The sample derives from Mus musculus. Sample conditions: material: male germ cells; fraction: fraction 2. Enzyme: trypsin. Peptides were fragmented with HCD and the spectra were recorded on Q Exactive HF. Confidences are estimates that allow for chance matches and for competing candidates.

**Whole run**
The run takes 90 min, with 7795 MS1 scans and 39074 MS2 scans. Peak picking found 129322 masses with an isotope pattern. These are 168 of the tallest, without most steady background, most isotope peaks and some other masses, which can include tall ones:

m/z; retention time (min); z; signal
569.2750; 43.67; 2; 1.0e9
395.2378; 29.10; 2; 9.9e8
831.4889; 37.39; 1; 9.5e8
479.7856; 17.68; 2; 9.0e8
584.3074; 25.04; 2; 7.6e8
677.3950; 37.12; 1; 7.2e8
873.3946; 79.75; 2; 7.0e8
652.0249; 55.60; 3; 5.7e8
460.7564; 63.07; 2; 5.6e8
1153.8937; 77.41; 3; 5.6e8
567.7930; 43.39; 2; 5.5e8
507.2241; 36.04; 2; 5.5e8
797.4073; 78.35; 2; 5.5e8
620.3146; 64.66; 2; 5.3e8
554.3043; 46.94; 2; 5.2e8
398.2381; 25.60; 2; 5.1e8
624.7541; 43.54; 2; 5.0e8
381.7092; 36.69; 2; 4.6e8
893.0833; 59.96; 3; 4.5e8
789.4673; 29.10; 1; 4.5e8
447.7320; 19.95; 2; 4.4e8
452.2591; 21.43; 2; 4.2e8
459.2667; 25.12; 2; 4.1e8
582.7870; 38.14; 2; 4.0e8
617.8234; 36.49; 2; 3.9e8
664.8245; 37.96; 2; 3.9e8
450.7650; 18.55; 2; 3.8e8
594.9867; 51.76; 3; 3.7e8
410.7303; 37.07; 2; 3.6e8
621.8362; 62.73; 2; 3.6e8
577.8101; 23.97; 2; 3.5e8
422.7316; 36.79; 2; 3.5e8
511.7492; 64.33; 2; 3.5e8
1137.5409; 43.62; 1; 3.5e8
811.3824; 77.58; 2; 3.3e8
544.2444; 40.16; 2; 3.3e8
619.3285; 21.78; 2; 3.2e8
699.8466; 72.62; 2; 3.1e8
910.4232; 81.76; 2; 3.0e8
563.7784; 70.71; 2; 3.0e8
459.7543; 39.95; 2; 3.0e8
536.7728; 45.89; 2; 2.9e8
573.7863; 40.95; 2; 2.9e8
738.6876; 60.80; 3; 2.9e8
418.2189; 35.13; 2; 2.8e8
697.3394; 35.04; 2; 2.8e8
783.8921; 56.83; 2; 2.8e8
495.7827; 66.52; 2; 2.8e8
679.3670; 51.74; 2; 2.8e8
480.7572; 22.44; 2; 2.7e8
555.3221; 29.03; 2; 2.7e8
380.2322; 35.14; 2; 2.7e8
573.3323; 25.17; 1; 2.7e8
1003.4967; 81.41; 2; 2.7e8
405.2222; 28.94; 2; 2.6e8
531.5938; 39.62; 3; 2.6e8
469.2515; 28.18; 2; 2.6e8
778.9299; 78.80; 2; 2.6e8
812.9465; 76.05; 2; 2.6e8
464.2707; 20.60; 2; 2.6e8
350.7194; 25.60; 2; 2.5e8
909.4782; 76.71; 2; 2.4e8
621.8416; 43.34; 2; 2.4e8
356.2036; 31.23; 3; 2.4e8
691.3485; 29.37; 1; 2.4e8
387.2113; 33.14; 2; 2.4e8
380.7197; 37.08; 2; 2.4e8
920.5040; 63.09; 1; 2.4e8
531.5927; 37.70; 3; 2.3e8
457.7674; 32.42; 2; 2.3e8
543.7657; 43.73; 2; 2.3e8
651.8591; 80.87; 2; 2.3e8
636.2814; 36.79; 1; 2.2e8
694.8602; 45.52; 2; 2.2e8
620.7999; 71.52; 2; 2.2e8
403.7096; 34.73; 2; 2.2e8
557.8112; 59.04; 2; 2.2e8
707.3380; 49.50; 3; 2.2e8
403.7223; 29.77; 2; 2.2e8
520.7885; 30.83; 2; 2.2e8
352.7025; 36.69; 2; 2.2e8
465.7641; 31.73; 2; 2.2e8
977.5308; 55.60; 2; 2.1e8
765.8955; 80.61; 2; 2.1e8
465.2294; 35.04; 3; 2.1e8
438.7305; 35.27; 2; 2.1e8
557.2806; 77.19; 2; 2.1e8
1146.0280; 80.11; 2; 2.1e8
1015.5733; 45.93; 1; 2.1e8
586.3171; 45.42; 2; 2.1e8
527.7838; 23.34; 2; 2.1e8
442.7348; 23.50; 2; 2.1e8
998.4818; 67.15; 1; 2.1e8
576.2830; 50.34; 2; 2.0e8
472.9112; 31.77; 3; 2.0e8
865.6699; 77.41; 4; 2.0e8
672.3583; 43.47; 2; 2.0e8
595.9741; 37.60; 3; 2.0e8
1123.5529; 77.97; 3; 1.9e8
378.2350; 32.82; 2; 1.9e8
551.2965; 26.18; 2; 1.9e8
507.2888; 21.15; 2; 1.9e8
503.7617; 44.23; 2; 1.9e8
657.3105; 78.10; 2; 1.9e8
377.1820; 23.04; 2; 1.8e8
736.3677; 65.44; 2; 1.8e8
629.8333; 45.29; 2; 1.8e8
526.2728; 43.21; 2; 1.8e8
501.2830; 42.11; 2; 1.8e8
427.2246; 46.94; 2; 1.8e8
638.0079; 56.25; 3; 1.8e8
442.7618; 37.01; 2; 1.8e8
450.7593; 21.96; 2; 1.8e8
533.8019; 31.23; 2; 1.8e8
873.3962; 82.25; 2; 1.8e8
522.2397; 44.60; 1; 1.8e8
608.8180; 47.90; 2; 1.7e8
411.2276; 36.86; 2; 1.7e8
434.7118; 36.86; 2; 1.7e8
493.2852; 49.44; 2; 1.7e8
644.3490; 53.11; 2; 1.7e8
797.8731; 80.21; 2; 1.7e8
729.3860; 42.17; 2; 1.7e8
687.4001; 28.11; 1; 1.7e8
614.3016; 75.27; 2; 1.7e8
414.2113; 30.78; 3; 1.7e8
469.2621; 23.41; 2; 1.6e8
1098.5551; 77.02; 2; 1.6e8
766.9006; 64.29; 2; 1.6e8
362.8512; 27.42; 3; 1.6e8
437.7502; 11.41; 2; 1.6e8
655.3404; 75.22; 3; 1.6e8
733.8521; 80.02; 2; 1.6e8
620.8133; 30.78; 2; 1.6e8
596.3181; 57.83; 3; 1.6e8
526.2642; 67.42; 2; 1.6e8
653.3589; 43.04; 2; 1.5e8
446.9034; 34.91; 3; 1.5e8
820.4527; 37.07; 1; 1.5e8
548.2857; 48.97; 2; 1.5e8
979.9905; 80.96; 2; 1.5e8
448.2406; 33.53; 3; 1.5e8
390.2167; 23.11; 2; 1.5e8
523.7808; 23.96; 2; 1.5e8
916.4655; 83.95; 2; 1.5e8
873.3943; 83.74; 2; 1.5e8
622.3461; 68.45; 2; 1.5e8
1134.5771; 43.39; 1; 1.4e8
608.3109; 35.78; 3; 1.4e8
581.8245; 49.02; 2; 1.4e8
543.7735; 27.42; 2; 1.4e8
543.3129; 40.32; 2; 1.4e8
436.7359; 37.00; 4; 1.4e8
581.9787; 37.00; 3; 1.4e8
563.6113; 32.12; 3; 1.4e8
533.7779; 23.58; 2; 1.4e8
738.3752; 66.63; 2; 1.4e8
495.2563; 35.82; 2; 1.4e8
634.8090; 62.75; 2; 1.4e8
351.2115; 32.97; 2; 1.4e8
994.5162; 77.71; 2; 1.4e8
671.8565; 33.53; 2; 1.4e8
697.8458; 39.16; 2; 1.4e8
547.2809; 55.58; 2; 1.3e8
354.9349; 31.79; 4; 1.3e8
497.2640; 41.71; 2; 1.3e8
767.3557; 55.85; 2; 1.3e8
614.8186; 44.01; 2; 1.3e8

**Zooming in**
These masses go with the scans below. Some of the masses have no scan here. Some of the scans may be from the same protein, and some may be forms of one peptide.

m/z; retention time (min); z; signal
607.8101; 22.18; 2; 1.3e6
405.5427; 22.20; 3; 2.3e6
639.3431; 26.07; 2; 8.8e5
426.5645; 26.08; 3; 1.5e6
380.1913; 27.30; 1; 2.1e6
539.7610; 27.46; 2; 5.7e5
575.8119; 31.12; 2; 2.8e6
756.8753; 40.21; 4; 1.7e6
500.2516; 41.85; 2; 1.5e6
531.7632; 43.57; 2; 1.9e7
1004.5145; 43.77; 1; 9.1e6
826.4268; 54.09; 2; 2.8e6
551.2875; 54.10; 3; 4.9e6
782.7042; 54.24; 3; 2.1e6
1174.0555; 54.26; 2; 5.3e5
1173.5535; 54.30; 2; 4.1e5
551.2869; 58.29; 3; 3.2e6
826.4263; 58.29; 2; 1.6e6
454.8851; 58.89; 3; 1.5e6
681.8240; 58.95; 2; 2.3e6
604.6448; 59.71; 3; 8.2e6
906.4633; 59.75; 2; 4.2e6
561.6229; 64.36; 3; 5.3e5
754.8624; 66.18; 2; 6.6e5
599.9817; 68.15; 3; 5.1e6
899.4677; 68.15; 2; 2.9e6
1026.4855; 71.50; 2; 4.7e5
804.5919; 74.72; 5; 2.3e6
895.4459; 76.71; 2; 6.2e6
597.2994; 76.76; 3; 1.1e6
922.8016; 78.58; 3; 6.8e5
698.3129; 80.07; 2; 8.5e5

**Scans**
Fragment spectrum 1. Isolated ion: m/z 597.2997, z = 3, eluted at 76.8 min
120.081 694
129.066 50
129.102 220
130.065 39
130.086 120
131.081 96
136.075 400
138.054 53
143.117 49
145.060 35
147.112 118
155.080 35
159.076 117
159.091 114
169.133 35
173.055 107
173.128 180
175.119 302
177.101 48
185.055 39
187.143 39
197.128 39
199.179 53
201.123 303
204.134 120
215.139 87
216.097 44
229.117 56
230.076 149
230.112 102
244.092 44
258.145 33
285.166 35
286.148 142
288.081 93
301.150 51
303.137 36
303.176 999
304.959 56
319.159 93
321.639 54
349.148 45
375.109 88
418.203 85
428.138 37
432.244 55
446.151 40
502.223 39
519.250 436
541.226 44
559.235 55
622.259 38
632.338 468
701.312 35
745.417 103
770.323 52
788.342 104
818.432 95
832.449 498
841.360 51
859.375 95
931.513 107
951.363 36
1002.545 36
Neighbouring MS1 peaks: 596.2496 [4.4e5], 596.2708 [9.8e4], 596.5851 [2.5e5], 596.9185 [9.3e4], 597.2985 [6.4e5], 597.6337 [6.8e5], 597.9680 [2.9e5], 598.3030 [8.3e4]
Fragment assignments: y1 +R 175.119, y2 +Q 303.176, y3 +D 418.203, y4 +T 519.250, y5 +L 632.338, y6 +L 745.417, y7 +S 832.449, y8 +V 931.513, y9 +A 1002.545, b2 +AS 159.076, b5 +N(deam)GD 446.151, b6 +I 559.235, b8 +TQ 788.342, b9 +A 859.375, y2-H2O 285.166, y2-NH3 286.148, y4-NH3 502.223, b5-H2O 428.138, b6-H2O 541.226, b8-H2O 770.323, b9-H2O 841.360, a2 131.081, internal N(deam)G-CO 145.060, internal N(deam)G 173.055, internal SL-CO 173.128, internal IT-CO 187.143, internal IT-H2O 197.128, internal SL 201.123, internal IT 215.139, internal DQ-CO 216.097, internal DI 229.117, internal TQ 230.112, internal DQ 244.092, internal AVS 258.145, internal N(deam)GD 288.081, internal TQA 301.150
Best match: ASN(deam)GDITQAVSLLTDQR - 0.95

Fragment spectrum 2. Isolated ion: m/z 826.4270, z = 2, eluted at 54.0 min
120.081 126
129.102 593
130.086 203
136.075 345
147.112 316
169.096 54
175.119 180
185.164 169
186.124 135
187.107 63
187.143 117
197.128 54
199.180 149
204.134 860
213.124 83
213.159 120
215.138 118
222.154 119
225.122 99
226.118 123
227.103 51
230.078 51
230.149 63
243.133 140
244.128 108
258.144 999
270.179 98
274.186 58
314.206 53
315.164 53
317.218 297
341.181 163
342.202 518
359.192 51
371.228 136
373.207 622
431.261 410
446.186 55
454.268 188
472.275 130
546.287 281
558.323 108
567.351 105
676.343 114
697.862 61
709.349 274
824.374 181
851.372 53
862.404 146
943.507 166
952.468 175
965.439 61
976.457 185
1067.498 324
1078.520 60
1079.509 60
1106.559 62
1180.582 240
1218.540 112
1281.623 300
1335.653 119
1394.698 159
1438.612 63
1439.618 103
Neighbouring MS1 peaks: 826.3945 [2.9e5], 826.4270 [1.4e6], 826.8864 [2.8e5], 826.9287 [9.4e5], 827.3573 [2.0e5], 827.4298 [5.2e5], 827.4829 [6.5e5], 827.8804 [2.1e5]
Fragment assignments: y1 +K 147.112, y2 +G 204.134, y3 +I 317.218, y4 +N 431.261, y5 +N(deam) 546.287, y6 +Y 709.349, y7 +D 824.374, y8 +K 952.468, y9 +D 1067.498, y10 +L 1180.582, y11 +T 1281.623, y12++ +L 697.862, b3 +SGI 258.144, b4 +L 371.228, b5 +T 472.275, b9 943.507, y1-H2O 129.102, y1-NH3 130.086, y2-H2O 186.124, y2-NH3 187.107, b5-H2O 454.268, b6-H2O 567.351, a3 230.149, internal LT-CO 187.143, internal LT-H2O 197.128, internal LT 215.138, internal N(deam)N 230.078, internal DK 244.128, immonium Y 136.075
Best match: SGILTLDKDYN(deam)NIGK - 0.90 / SGILTLDKDYNN(deam)IGK - 0.10

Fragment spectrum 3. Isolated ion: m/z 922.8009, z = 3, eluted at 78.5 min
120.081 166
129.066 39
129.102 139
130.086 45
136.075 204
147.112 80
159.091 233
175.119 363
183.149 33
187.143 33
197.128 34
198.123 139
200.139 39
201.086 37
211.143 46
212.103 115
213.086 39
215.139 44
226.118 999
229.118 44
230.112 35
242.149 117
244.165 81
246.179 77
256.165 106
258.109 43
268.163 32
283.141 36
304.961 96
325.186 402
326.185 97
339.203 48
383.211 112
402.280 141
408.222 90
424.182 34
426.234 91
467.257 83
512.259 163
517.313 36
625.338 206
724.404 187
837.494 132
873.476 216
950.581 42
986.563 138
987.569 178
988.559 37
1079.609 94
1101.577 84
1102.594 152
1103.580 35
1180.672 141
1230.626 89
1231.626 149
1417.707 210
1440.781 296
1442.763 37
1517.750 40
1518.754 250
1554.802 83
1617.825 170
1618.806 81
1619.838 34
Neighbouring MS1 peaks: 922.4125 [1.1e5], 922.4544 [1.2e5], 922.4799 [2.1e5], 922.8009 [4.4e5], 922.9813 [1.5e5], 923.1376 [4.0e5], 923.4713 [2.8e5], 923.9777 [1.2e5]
Fragment assignments: y1 +R 175.119, y3 +AH 383.211, y4 +E 512.259, y5 +L 625.338, y6 +V 724.404, y7 +L 837.494, y8 +L 950.581, y9 +E 1079.609, y10 +T 1180.672, y12 +PY 1440.781, y13 +N 1554.802, b3 +AAL 256.165, b5-H2O 467.257, immonium Y 136.075
Best match: AALQTIGEDQGQNPYTELLVLEAHR - 0.99

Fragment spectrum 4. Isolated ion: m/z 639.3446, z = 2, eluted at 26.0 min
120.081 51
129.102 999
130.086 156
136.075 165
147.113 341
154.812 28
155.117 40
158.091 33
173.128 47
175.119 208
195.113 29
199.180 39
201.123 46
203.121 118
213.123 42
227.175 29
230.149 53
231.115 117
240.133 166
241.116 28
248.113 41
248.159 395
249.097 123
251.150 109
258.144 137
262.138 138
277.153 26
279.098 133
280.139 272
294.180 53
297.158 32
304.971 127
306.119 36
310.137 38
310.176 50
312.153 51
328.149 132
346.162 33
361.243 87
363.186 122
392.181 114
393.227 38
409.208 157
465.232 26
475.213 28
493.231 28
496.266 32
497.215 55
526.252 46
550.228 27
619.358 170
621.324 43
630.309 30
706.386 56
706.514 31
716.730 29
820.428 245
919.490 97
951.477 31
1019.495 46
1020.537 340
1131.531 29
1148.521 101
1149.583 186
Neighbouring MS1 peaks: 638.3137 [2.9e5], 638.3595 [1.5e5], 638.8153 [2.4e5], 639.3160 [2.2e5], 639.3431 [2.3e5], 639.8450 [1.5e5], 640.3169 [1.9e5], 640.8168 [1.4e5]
Fragment assignments: y1 +R 175.119, y5 619.358, y5++ 310.176, y6 +S 706.386, y7 +N 820.428, y8 +V 919.490, y9 +T 1020.537, y10 +E 1149.583, b2 +KE 258.144, y1-NH3 158.091, b2-H2O 240.133, b2-NH3 241.116, a2 230.149, immonium Y 136.075
Best match: KETVNSPAIYR - 0.99

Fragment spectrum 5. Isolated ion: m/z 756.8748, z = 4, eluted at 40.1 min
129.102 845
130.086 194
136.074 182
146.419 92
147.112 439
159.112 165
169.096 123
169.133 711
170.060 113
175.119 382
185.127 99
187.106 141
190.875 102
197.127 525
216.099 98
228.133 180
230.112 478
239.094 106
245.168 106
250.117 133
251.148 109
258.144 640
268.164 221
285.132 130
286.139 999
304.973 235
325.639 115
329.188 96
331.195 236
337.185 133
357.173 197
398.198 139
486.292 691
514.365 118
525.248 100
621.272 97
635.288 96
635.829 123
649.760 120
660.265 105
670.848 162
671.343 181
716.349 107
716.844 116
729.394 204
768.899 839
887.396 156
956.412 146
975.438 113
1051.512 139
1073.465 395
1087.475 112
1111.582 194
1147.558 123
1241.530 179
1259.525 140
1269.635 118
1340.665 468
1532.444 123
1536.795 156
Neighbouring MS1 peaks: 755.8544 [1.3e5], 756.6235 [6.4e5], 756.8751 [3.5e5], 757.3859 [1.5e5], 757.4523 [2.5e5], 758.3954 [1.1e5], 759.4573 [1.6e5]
Fragment assignments: y1 +K 147.112, y4 +PLE 486.292, y10 1111.582, y12 +SA 1269.635, y13 +A 1340.665, y13++ 670.848, y15 +PV 1536.795, y15++ 768.899, b3 +DGL 286.139, b4 +A 357.173, b10 1073.465, y1-H2O 129.102, y1-NH3 130.086, b12-H2O 1241.530, b12-H2O++ 621.272, a3 258.144, internal VS-CO 159.112, internal VS-H2O 169.096, internal PV-CO 169.133, internal LA 185.127, internal VS 187.106, internal PV 197.127, internal SQ 216.099, internal QV 228.133, internal ASA 230.112, internal PVA 268.164, immonium Y 136.074
Best match: DGLASYNHSQVSVQPVASAGSEHSKPLEK isolated at M+2 - 0.90

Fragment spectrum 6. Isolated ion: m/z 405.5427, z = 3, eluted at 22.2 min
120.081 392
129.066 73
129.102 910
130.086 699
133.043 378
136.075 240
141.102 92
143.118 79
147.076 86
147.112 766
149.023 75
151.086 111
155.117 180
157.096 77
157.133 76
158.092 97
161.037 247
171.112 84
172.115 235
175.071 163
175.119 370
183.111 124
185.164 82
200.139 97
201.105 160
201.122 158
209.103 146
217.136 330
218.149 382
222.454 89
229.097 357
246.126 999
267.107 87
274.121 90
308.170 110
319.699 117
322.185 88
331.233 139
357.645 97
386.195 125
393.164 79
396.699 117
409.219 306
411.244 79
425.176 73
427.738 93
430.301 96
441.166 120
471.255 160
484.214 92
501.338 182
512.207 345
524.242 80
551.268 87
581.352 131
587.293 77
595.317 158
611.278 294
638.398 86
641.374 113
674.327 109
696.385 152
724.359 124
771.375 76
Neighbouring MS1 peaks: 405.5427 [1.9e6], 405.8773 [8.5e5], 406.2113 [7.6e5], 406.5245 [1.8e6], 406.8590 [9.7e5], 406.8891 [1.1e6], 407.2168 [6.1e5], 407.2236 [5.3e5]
Fragment assignments: y1 +K 147.112, y2 +A 218.149, y3 +I 331.233, y4 +V 430.301, y5 +A 501.338, y6 +H 638.398, y6++ 319.699, y8++ +SE 427.738, y9++ +S 471.255, b2 +C(cam)L 274.121, b6++ 357.645, b7++ +A 393.164, y1-H2O 129.102, y1-NH3 130.086, y2-H2O 200.139, y2-NH3 201.122, a1 133.043, a2 246.126, internal HAV 308.170, internal SEHA 425.176
Best match: C(cam)LSSEHAVIAK - 0.99

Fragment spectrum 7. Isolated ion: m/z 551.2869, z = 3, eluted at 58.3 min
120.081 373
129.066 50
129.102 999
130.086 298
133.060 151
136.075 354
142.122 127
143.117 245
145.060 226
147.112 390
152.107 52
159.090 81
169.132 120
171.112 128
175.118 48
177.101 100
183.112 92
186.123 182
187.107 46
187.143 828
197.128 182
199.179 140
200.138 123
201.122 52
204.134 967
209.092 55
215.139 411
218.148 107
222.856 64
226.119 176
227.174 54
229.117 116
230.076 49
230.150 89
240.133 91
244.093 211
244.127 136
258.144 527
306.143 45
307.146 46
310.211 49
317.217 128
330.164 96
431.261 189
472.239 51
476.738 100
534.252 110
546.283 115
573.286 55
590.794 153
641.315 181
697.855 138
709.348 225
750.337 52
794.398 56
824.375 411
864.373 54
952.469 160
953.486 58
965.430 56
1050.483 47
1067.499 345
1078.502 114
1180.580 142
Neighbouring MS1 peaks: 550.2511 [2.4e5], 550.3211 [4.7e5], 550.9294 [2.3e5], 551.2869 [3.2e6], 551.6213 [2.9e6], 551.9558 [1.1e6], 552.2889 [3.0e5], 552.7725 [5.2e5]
Same neutral mass as scan 2, at another charge, but 4 min later. Shared peaks include scan 2's y4, y5, y6, y7, y8, y9, y10 and y12++.
Fragment assignments: y1 +K 147.112, y2 +G 204.134, y3 +I 317.217, y4 +N 431.261, y5 +N(deam) 546.283, y6 +Y 709.348, y7 +D 824.375, y8 +K 952.469, y8++ 476.738, y9 +D 1067.499, y9++ 534.252, y10 +L 1180.580, y10++ 590.794, y11++ +T 641.315, y12++ +L 697.855, b2 +SG 145.060, b3 +I 258.144, y1-H2O 129.102, y1-NH3 130.086, y2-H2O 186.123, y2-NH3 187.107, b3-H2O 240.133, a3 230.150, internal GI-CO 143.117, internal GI 171.112, internal LT-CO 187.143, internal LT-H2O 197.128, internal IL-CO 199.179, internal LD-CO 201.122, internal LT 215.139, internal IL 227.174, internal LD 229.117, internal N(deam)N 230.076, internal DK 244.127, internal TLD 330.164, internal LDKD 472.239, immonium Y 136.075
Best match: SGILTLDKDYN(deam)NIGK - 0.90 / SGILTLDKDYNN(deam)IGK - 0.05

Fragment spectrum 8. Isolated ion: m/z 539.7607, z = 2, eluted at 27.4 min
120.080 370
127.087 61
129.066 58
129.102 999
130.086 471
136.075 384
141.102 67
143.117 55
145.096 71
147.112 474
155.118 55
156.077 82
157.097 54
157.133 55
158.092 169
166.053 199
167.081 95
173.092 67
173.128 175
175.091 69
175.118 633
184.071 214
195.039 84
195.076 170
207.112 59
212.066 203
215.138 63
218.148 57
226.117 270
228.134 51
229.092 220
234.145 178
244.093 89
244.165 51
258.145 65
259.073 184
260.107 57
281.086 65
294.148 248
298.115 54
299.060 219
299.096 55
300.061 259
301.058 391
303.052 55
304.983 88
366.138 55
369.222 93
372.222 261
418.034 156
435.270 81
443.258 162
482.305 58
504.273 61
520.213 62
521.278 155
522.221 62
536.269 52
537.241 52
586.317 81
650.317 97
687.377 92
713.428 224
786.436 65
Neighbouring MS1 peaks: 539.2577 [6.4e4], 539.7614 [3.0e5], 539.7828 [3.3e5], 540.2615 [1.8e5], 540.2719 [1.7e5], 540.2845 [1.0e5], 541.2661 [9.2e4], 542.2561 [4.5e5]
Fragment assignments: y1 +K 147.112, y2 +M(ox) 294.148, y4 +EL 536.269, y5 +N 650.317, b2 +NN 229.092, y1-H2O 129.102, y1-NH3 130.086, y5-CH4SO 586.317, y7-CH4SO 786.436, b2-NH3 212.066, b3-H2O 298.115, b3-NH3 299.096
Best match: NNSLNELM(ox)K - 0.99

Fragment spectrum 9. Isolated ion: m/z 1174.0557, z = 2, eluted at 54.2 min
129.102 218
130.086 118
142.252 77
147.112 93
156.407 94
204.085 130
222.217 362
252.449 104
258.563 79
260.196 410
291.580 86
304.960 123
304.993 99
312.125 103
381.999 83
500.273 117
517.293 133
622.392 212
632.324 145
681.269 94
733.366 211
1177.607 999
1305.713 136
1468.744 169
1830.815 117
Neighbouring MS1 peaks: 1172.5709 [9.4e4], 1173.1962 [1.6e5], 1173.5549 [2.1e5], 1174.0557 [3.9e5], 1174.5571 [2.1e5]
Fragment assignments: y1 +K 147.112, y2 +L 260.196, y4 +QE 517.293, y5 +D 632.324, y6 +T 733.366, y10 1177.607, y11 +K 1305.713, y12 +Y 1468.744, y1-H2O 129.102, y1-NH3 130.086, y4-NH3 500.273, b4-H2O 312.125
Best match: GTGNTSTDGSYKPSFLTDQELK isolated at M+1 - 0.90

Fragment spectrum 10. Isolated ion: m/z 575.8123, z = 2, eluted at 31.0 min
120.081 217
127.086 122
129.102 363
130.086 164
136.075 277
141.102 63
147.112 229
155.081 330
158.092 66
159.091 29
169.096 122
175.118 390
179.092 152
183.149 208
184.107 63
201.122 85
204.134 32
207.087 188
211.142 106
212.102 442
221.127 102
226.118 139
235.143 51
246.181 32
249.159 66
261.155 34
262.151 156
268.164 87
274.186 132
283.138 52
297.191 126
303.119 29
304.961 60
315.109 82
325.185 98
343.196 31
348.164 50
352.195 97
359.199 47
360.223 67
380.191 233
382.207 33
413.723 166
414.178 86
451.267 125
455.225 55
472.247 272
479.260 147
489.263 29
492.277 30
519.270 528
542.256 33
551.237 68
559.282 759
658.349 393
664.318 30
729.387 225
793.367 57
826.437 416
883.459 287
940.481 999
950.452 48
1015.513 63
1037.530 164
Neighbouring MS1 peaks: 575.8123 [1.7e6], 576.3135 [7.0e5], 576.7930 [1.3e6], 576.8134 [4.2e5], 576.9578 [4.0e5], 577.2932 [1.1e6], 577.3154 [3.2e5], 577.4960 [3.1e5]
Fragment assignments: y1 +R 175.118, y4 +PAE 472.247, y5 +S 559.282, y6 +V 658.349, y7 +A 729.387, y8 +P 826.437, y8++ 413.723, y9 +G 883.459, y10 +G 940.481, y11 +P 1037.530, y11++ 519.270, b2 +LP 211.142, b3 +G 268.164, b4 +G 325.185, y1-NH3 158.092, y4-NH3 455.225, y5-NH3 542.256, a2 183.149, a4 297.191, internal PG-CO 127.086, internal PA-CO 141.102, internal PG 155.081, internal PA 169.096, internal PGG 212.102, internal GPA 226.118, internal GGPA 283.138, internal PGGPA 380.191, internal PGGPAV 479.260
Best match: LPGGPAVSPAER - 0.99

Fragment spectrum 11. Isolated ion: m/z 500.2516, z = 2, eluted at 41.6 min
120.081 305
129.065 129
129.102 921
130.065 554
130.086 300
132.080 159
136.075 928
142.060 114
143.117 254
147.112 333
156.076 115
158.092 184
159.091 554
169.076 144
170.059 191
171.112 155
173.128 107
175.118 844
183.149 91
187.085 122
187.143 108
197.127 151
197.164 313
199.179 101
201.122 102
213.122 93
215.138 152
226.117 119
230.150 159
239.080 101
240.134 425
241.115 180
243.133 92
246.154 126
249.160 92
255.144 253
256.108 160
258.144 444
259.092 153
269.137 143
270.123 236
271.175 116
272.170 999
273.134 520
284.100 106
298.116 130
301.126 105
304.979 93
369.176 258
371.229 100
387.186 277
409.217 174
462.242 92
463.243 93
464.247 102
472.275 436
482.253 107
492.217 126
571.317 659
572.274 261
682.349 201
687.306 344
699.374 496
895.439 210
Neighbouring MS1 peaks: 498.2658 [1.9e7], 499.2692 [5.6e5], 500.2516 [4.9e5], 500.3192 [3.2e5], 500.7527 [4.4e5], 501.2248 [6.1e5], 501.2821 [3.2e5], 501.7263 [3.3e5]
Fragment assignments: y1 +R 175.118, y2 +P 272.170, y5 +GLE 571.317, y6 +Q 699.374, b2 +NW 301.126, y1-NH3 158.092, y2-NH3 255.144, y6-NH3 682.349, b2-NH3 284.100, a2 273.134, immonium W 159.091
Best match: NWQGLEPR - 0.95

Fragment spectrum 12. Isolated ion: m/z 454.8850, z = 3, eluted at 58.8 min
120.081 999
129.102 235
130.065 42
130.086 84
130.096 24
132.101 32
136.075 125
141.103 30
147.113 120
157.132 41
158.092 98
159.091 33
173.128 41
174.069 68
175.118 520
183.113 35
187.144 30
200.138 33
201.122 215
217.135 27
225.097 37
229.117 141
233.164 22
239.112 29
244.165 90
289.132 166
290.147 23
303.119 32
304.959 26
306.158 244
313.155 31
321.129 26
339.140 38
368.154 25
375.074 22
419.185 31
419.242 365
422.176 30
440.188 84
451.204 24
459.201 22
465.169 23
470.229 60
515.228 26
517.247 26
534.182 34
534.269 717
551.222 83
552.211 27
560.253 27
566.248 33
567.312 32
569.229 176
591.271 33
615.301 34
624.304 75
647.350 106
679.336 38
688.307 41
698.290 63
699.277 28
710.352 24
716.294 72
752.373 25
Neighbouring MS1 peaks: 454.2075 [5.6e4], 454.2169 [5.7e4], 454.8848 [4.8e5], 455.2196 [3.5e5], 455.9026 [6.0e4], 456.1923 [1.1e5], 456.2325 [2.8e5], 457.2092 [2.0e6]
Fragment assignments: y1 +R 175.118, y2 +M 306.158, y3 +I 419.242, y4 +D 534.269, y5 +L 647.350, b3 +NSH 339.140, b4 +T 440.188, b5 +E 569.229, b6 +F 716.294, y1-NH3 158.092, y2-NH3 289.132, y4-NH3 517.247, b3-H2O 321.129, b4-H2O 422.176, b5-H2O 551.222, b6-H2O 698.290, b6-NH3 699.277, a6 688.307, internal LD-CO 201.122, internal SH 225.097, internal LD 229.117, internal HT 239.112, internal HTE 368.154, immonium F 120.081
Best match: NSHTEFLDIMR - 0.99

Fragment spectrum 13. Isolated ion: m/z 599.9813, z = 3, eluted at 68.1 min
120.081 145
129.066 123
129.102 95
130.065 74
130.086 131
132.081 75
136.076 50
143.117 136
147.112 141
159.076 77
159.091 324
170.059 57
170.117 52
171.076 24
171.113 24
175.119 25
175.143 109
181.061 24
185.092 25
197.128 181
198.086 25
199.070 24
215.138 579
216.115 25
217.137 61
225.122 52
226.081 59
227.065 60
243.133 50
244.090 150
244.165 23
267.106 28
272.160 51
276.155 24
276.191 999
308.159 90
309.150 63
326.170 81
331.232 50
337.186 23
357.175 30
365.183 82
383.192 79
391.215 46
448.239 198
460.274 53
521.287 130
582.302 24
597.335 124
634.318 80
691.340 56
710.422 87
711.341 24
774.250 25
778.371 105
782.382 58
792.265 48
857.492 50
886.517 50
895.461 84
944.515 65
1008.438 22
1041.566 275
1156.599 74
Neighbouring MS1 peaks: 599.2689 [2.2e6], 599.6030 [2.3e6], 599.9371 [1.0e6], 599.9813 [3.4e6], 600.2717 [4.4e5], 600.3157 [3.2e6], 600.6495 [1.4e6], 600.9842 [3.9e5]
Fragment assignments: y1 +K 147.112, y3 +AL 331.232, y4 +E 460.274, y5 +H 597.335, y6 +L 710.422, y7 +F 857.492, y8 +S 944.515, y9 +P 1041.566, y9++ 521.287, y10 +D 1156.599, b2 +EI 243.133, y1-H2O 129.102, y1-NH3 130.086, y11-NH3++ 634.318, b2-H2O 225.122, b3-H2O 326.170, b4-H2O 383.192, a2 215.138, internal ITG 272.160, internal IQD 357.175, internal PSFLH 582.302, internal PSFLHE 711.341, immonium F 120.081
Best match: EITGIQDPSFLHEALK - 0.99

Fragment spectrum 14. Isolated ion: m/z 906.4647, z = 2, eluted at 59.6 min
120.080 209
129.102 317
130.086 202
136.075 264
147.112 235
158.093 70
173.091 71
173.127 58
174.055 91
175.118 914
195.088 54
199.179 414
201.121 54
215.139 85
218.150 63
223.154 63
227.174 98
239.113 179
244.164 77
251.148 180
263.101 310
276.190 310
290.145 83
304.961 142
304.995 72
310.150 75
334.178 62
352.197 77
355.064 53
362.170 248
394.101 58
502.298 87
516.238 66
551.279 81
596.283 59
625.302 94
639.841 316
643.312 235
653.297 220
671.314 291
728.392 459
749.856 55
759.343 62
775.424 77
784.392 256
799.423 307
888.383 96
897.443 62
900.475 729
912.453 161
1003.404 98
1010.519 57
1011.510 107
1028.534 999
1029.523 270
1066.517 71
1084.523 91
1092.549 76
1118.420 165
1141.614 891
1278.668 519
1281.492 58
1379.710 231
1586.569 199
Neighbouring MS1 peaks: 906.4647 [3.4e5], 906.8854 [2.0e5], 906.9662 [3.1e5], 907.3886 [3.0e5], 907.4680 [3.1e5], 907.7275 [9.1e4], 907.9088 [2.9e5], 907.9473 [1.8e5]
Fragment assignments: y1 +R 175.118, y2 +D 290.145, y4 +LV 502.298, y6 +PE 728.392, y7 +A 799.423, y8 +T 900.475, y9 +Q 1028.534, y10 +L 1141.614, y11 +H 1278.668, y11++ 639.841, y12 +T 1379.710, y14++ +VA 775.424, b2 +FD 263.101, b3 +V 362.170, b6 +ATH 671.314, b7 +L 784.392, b8 +Q 912.453, b10 +TA 1084.523, y1-NH3 158.093, y9-H2O 1010.519, y9-NH3 1011.510, b5-H2O 516.238, b6-H2O 653.297, b10-H2O 1066.517, a3 334.178, internal AT 173.091, internal HL-CO 223.154, internal TH 239.113, internal HL 251.148, internal ATH 310.150, internal THL 352.197, immonium F 120.080
Best match: FDVATHLQTAPELVDR - 0.99

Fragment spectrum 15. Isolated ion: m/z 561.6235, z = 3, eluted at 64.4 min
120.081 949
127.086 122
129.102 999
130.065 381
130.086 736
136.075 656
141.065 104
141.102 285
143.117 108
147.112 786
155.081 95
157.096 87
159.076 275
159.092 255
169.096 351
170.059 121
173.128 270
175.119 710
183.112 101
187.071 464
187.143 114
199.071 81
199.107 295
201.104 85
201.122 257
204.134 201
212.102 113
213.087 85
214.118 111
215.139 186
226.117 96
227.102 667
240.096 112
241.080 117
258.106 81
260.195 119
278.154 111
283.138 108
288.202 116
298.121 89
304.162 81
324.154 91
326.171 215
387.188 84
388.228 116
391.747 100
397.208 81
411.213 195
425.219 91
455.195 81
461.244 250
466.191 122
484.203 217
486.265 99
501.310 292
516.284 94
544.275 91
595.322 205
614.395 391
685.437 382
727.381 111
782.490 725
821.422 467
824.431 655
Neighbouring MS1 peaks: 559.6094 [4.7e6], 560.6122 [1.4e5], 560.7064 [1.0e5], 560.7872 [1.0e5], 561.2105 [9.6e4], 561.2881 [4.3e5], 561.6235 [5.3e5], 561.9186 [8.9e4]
Fragment assignments: y1 +R 175.119, y3 +NV 388.228, y4 +L 501.310, y5 +L 614.395, y6 +A 685.437, y7 +P 782.490, y7++ 391.747, b2 +QE 258.106, b4 +PE 484.203, b2-H2O 240.096, b2-NH3 241.080, b4-H2O 466.191, internal PEP 324.154, internal PEPM 455.195
Best match: QEPEPMSTPALLNVR isolated at M+1 - 0.99

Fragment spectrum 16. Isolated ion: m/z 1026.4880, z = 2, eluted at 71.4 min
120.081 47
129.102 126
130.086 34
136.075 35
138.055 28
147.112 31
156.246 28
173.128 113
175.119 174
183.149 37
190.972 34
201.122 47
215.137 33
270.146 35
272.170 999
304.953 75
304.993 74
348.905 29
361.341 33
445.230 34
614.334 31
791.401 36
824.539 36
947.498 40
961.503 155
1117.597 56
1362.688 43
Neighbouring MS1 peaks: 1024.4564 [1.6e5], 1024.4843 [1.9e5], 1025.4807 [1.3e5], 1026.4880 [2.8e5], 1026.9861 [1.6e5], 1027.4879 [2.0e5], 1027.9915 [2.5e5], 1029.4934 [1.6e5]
Fragment assignments: y1 +R 175.119, y2 +P 272.170, y6 791.401, y8 +AV 961.503, y10 +GV 1117.597, y12 +NM 1362.688, b2 +SL 201.122, b3-H2O 270.146, a2 173.128, immonium Y 136.075
Best match: SLSTN(deam)GENMGVAVQYLDPR - 0.75 / SLSTNGENMGVAVQYLDPR isolated at M+1 - 0.15

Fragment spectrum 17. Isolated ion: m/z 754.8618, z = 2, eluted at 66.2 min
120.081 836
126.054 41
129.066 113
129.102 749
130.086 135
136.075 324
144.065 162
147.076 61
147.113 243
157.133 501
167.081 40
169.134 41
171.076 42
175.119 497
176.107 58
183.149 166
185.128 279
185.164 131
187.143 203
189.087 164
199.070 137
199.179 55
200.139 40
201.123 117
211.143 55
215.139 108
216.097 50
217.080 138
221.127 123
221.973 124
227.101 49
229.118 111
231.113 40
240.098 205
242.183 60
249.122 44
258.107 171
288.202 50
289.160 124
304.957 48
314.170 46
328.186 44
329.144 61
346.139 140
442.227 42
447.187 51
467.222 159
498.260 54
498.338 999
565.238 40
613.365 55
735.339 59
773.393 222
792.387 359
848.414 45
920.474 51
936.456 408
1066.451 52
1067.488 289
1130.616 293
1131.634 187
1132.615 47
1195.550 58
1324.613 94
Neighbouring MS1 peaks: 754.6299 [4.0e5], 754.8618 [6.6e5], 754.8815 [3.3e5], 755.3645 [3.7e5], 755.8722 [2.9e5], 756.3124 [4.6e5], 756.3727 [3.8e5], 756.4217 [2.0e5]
Fragment assignments: y1 +R 175.119, y2 +L 288.202, y4 +PL 498.338, y5 +D 613.365, y6 +C(cam) 773.393, y7 +Y 936.456, y8 +M 1067.488, y9 +Q 1195.550, b2 +AI 185.128, b3 +E 314.170, b4 +Q 442.227, a2 157.133, immonium Y 136.075
Best match: AIEQMYC(cam)DPLLR - 0.99

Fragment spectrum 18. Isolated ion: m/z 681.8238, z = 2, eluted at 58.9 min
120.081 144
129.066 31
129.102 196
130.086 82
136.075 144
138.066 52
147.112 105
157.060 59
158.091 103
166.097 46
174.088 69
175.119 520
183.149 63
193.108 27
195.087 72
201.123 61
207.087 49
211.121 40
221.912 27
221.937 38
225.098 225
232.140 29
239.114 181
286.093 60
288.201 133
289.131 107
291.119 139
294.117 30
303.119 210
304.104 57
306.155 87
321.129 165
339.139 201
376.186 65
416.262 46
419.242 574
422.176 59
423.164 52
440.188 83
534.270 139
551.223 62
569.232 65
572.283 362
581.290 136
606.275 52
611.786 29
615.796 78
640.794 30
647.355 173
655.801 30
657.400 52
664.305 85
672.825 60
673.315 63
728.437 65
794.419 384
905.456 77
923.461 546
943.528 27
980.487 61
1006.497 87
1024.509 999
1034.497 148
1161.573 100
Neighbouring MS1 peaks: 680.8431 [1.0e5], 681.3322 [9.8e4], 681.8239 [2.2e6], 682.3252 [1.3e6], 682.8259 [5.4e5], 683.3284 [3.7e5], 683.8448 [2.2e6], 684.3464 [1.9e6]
The same neutral mass as scan 12, at another charge and at about the same time. The peaks in common include scan 12's b3, b4, b5, y1, y2, y3, y4 and y5.
Fragment assignments: y1 +R 175.119, y2 +M 306.155, y3 +I 419.242, y4 +D 534.270, y5 +L 647.355, y6 +F 794.419, y7 +E 923.461, y8 +T 1024.509, y9 +H 1161.573, y9++ 581.290, b3 +NSH 339.139, b4 +T 440.188, b5 +E 569.232, y1-NH3 158.091, y2-NH3 289.131, y7-H2O 905.456, y8-H2O 1006.497, y9-H2O++ 572.283, y10-H2O++ 615.796, b3-H2O 321.129, b4-H2O 422.176, b4-NH3 423.164, b5-H2O 551.223, a2 174.088, parent-H2O++ 672.825, parent-NH3++ 673.315, internal SH-H2O 207.087, internal SH 225.098, internal HT 239.114, internal FLD 376.186, immonium F 120.081
Best match: NSHTEFLDIMR - 0.99
Probably mixed in: GEKELEPITTSQALQIAGR (3+), giving y2 232.140, y4 416.262, y6 657.400, y7 728.437, y9 943.528

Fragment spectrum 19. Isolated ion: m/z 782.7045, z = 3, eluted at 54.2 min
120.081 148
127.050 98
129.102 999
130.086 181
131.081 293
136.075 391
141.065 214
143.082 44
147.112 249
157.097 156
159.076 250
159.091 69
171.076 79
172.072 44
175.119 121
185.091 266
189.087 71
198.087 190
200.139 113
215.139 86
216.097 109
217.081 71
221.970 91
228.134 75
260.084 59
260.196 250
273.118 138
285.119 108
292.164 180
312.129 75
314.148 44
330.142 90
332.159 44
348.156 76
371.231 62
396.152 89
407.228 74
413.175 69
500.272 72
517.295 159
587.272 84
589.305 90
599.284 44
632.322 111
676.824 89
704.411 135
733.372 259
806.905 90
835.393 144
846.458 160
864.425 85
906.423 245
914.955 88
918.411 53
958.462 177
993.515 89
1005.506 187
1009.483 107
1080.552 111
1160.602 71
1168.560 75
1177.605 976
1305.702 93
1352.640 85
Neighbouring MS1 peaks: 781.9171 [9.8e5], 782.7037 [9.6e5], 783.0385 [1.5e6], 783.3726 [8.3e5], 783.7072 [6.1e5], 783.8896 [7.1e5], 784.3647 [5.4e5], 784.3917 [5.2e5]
Fragment assignments: y1 +K 147.112, y2 +L 260.196, y4 +QE 517.295, y5 +D 632.322, y6 +T 733.372, y7 +L 846.458, y8 +F 993.515, y9 +S 1080.552, y10 +P 1177.605, y10++ 589.305, y11 +K 1305.702, y14++ +GSY 806.905, y15++ +D 864.425, y16++ +T 914.955, y17++ +S 958.462, b2 +GT 159.076, b3 +G 216.097, b4 +N 330.142, y1-H2O 129.102, y1-NH3 130.086, y3-H2O 371.231, y4-NH3 500.272, b2-H2O 141.065, b3-H2O 198.087, b4-H2O 312.129, b5-H2O 413.175, a2 131.081, internal PS-CO 157.097, internal TS-H2O 171.076, internal GN 172.072, internal PS 185.091, internal TS 189.087, internal LT 215.139, internal TD 217.081, internal TGN 273.118, internal YK 292.164, internal PSF-H2O 314.148, internal PSF 332.159, immonium F 120.081, immonium Y 136.075
Best match: GTGNTSTDGSYKPSFLTDQELK - 0.99

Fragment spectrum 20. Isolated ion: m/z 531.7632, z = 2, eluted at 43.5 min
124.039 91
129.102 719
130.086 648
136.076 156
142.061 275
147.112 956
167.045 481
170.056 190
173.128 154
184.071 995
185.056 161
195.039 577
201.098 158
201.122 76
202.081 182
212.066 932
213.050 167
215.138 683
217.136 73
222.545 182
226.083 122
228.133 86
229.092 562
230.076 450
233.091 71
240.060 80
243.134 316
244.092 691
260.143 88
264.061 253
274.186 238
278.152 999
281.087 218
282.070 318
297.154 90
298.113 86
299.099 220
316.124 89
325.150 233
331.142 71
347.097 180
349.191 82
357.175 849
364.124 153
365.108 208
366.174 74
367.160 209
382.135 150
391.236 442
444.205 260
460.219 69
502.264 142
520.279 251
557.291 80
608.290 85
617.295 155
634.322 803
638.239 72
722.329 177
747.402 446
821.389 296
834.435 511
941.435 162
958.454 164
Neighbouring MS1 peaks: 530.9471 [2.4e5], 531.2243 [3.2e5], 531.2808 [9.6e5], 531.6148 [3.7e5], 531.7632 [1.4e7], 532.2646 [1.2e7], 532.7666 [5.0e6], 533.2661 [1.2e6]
Relative to scan 8, the neutral mass is about 16.00 Da lighter. Recurring here: scan 8's b2 and y1. Shifted by that mass: scan 8's y2 to 278.152, y4 to 520.279, y5 to 634.322.
Fragment assignments: y1 +K 147.112, y2 +M 278.152, y3 +L 391.236, y4 +E 520.279, y5 +N 634.322, y6 +L 747.402, y7 +S 834.435, b2 +NN 229.092, b3 +S 316.124, y1-H2O 129.102, y1-NH3 130.086, y2-H2O 260.143, y4-H2O 502.264, y5-NH3 617.295, b2-NH3 212.066, b3-H2O 298.113, b3-NH3 299.099, a2 201.098, internal LNE 357.175, internal SLNE 444.205
Best match: NNSLNELMK - 0.99

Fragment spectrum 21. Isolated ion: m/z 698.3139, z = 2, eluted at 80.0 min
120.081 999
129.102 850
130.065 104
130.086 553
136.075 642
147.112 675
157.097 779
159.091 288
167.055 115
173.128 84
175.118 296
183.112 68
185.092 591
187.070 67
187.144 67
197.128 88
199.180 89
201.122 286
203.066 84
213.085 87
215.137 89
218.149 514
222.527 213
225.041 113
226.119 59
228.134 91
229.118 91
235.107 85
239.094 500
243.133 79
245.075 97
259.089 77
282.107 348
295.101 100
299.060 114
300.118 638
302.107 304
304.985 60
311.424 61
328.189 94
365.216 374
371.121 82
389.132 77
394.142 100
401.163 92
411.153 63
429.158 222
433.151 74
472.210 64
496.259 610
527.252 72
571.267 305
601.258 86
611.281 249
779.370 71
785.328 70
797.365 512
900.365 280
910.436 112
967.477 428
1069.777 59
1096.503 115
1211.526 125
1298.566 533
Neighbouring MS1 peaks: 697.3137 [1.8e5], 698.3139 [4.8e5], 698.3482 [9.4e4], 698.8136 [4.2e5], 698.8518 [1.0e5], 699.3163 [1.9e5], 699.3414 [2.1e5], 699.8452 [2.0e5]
Fragment assignments: y1 +K 147.112, y2 +A 218.149, y3 +F 365.216, y4 +M 496.259, y5 +D 611.281, y6 +W 797.365, y7 +L 910.436, y8 +G 967.477, y9 +E 1096.503, y10 +D 1211.526, y11 +S 1298.566, b2 +PS 185.092, b3 +D 300.118, b4 +E 429.158, b8 900.365, y1-H2O 129.102, y1-NH3 130.086, y2-NH3 201.122, b3-H2O 282.107, b4-H2O 411.153, a2 157.097, a4 401.163, internal EG 187.070, internal SD 203.066, internal DE 245.075, internal DMF 394.142, internal WDM 433.151, immonium F 120.081, immonium W 159.091
Best match: PSDEGLWDMFAK - 0.99

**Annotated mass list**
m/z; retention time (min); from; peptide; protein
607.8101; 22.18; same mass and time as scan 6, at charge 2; C(cam)LSSEHAVIAK; Usp28
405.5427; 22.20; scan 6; C(cam)LSSEHAVIAK; Usp28
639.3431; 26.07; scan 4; KETVNSPAIYR; Utp11
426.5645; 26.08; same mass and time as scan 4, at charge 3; KETVNSPAIYR; Utp11
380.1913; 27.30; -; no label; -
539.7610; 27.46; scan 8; NNSLNELM(ox)K; Sbno1
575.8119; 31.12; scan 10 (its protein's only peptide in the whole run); LPGGPAVSPAER; Dcaf10 (rests on one peptide)
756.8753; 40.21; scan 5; DGLASYNHSQVSVQPVASAGSEHSKPLEK isolated at M+2; Arnt
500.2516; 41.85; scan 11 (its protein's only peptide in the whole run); NWQGLEPR; Dph2 (rests on one peptide)
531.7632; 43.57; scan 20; NNSLNELMK; Sbno1
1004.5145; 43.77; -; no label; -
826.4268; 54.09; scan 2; SGILTLDKDYN(deam)NIGK (site uncertain); Sbno1
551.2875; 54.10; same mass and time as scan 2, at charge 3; SGILTLDKDYN(deam)NIGK (site uncertain); Sbno1
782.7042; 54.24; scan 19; GTGNTSTDGSYKPSFLTDQELK; Arnt
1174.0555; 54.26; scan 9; GTGNTSTDGSYKPSFLTDQELK isolated at M+1; Arnt
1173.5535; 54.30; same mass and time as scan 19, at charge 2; GTGNTSTDGSYKPSFLTDQELK; Arnt
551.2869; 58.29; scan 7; SGILTLDKDYN(deam)NIGK (site uncertain); Sbno1
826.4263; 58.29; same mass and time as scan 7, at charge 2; SGILTLDKDYN(deam)NIGK (site uncertain); Sbno1
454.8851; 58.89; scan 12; NSHTEFLDIMR; Tatdn1
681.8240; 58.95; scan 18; NSHTEFLDIMR; Tatdn1
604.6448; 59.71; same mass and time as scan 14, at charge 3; FDVATHLQTAPELVDR; Utp11
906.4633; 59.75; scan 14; FDVATHLQTAPELVDR; Utp11
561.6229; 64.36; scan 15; QEPEPMSTPALLNVR isolated at M+1; Sbno1
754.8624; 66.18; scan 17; AIEQMYC(cam)DPLLR; Usp28
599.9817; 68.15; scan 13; EITGIQDPSFLHEALK; Usp28
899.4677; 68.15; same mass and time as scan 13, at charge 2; EITGIQDPSFLHEALK; Usp28
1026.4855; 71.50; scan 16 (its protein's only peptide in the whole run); SLSTN(deam)GENMGVAVQYLDPR (uncertain); Map3k3 (rests on one peptide)
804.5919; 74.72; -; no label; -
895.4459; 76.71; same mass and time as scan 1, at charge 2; ASN(deam)GDITQAVSLLTDQR; Usp28
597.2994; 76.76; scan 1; ASN(deam)GDITQAVSLLTDQR; Usp28
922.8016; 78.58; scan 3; AALQTIGEDQGQNPYTELLVLEAHR; Wdr41
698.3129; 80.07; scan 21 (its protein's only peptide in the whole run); PSDEGLWDMFAK; Sdk1 (rests on one peptide)

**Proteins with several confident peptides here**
- Scans 1, 6, 13 and 17: 4 peptides of Ubiquitin carboxyl-terminal hydrolase 28 (Usp28, Q5I043). These scans cover residues 30-62, 574-585 and 739-749 of its 1051 residues.
- Scans 2, 7, 8, 15 and 20: 3 peptides of Protein strawberry notch homolog 1 (Sbno1, Q689Z5). These scans cover residues 64-78, 158-166 and 1088-1102 of its 1390 residues.
- Scans 4 and 14: 2 peptides of Probable U3 small nucleolar RNA-associated protein 11 (Utp11, Q9CZJ1). These scans cover residues 149-164 and 236-246 of its 253 residues.
- Scans 5, 9 and 19: 2 peptides of Aryl hydrocarbon receptor nuclear translocator (Arnt, P53762). These scans cover residues 144-165 and 518-546 of its 791 residues.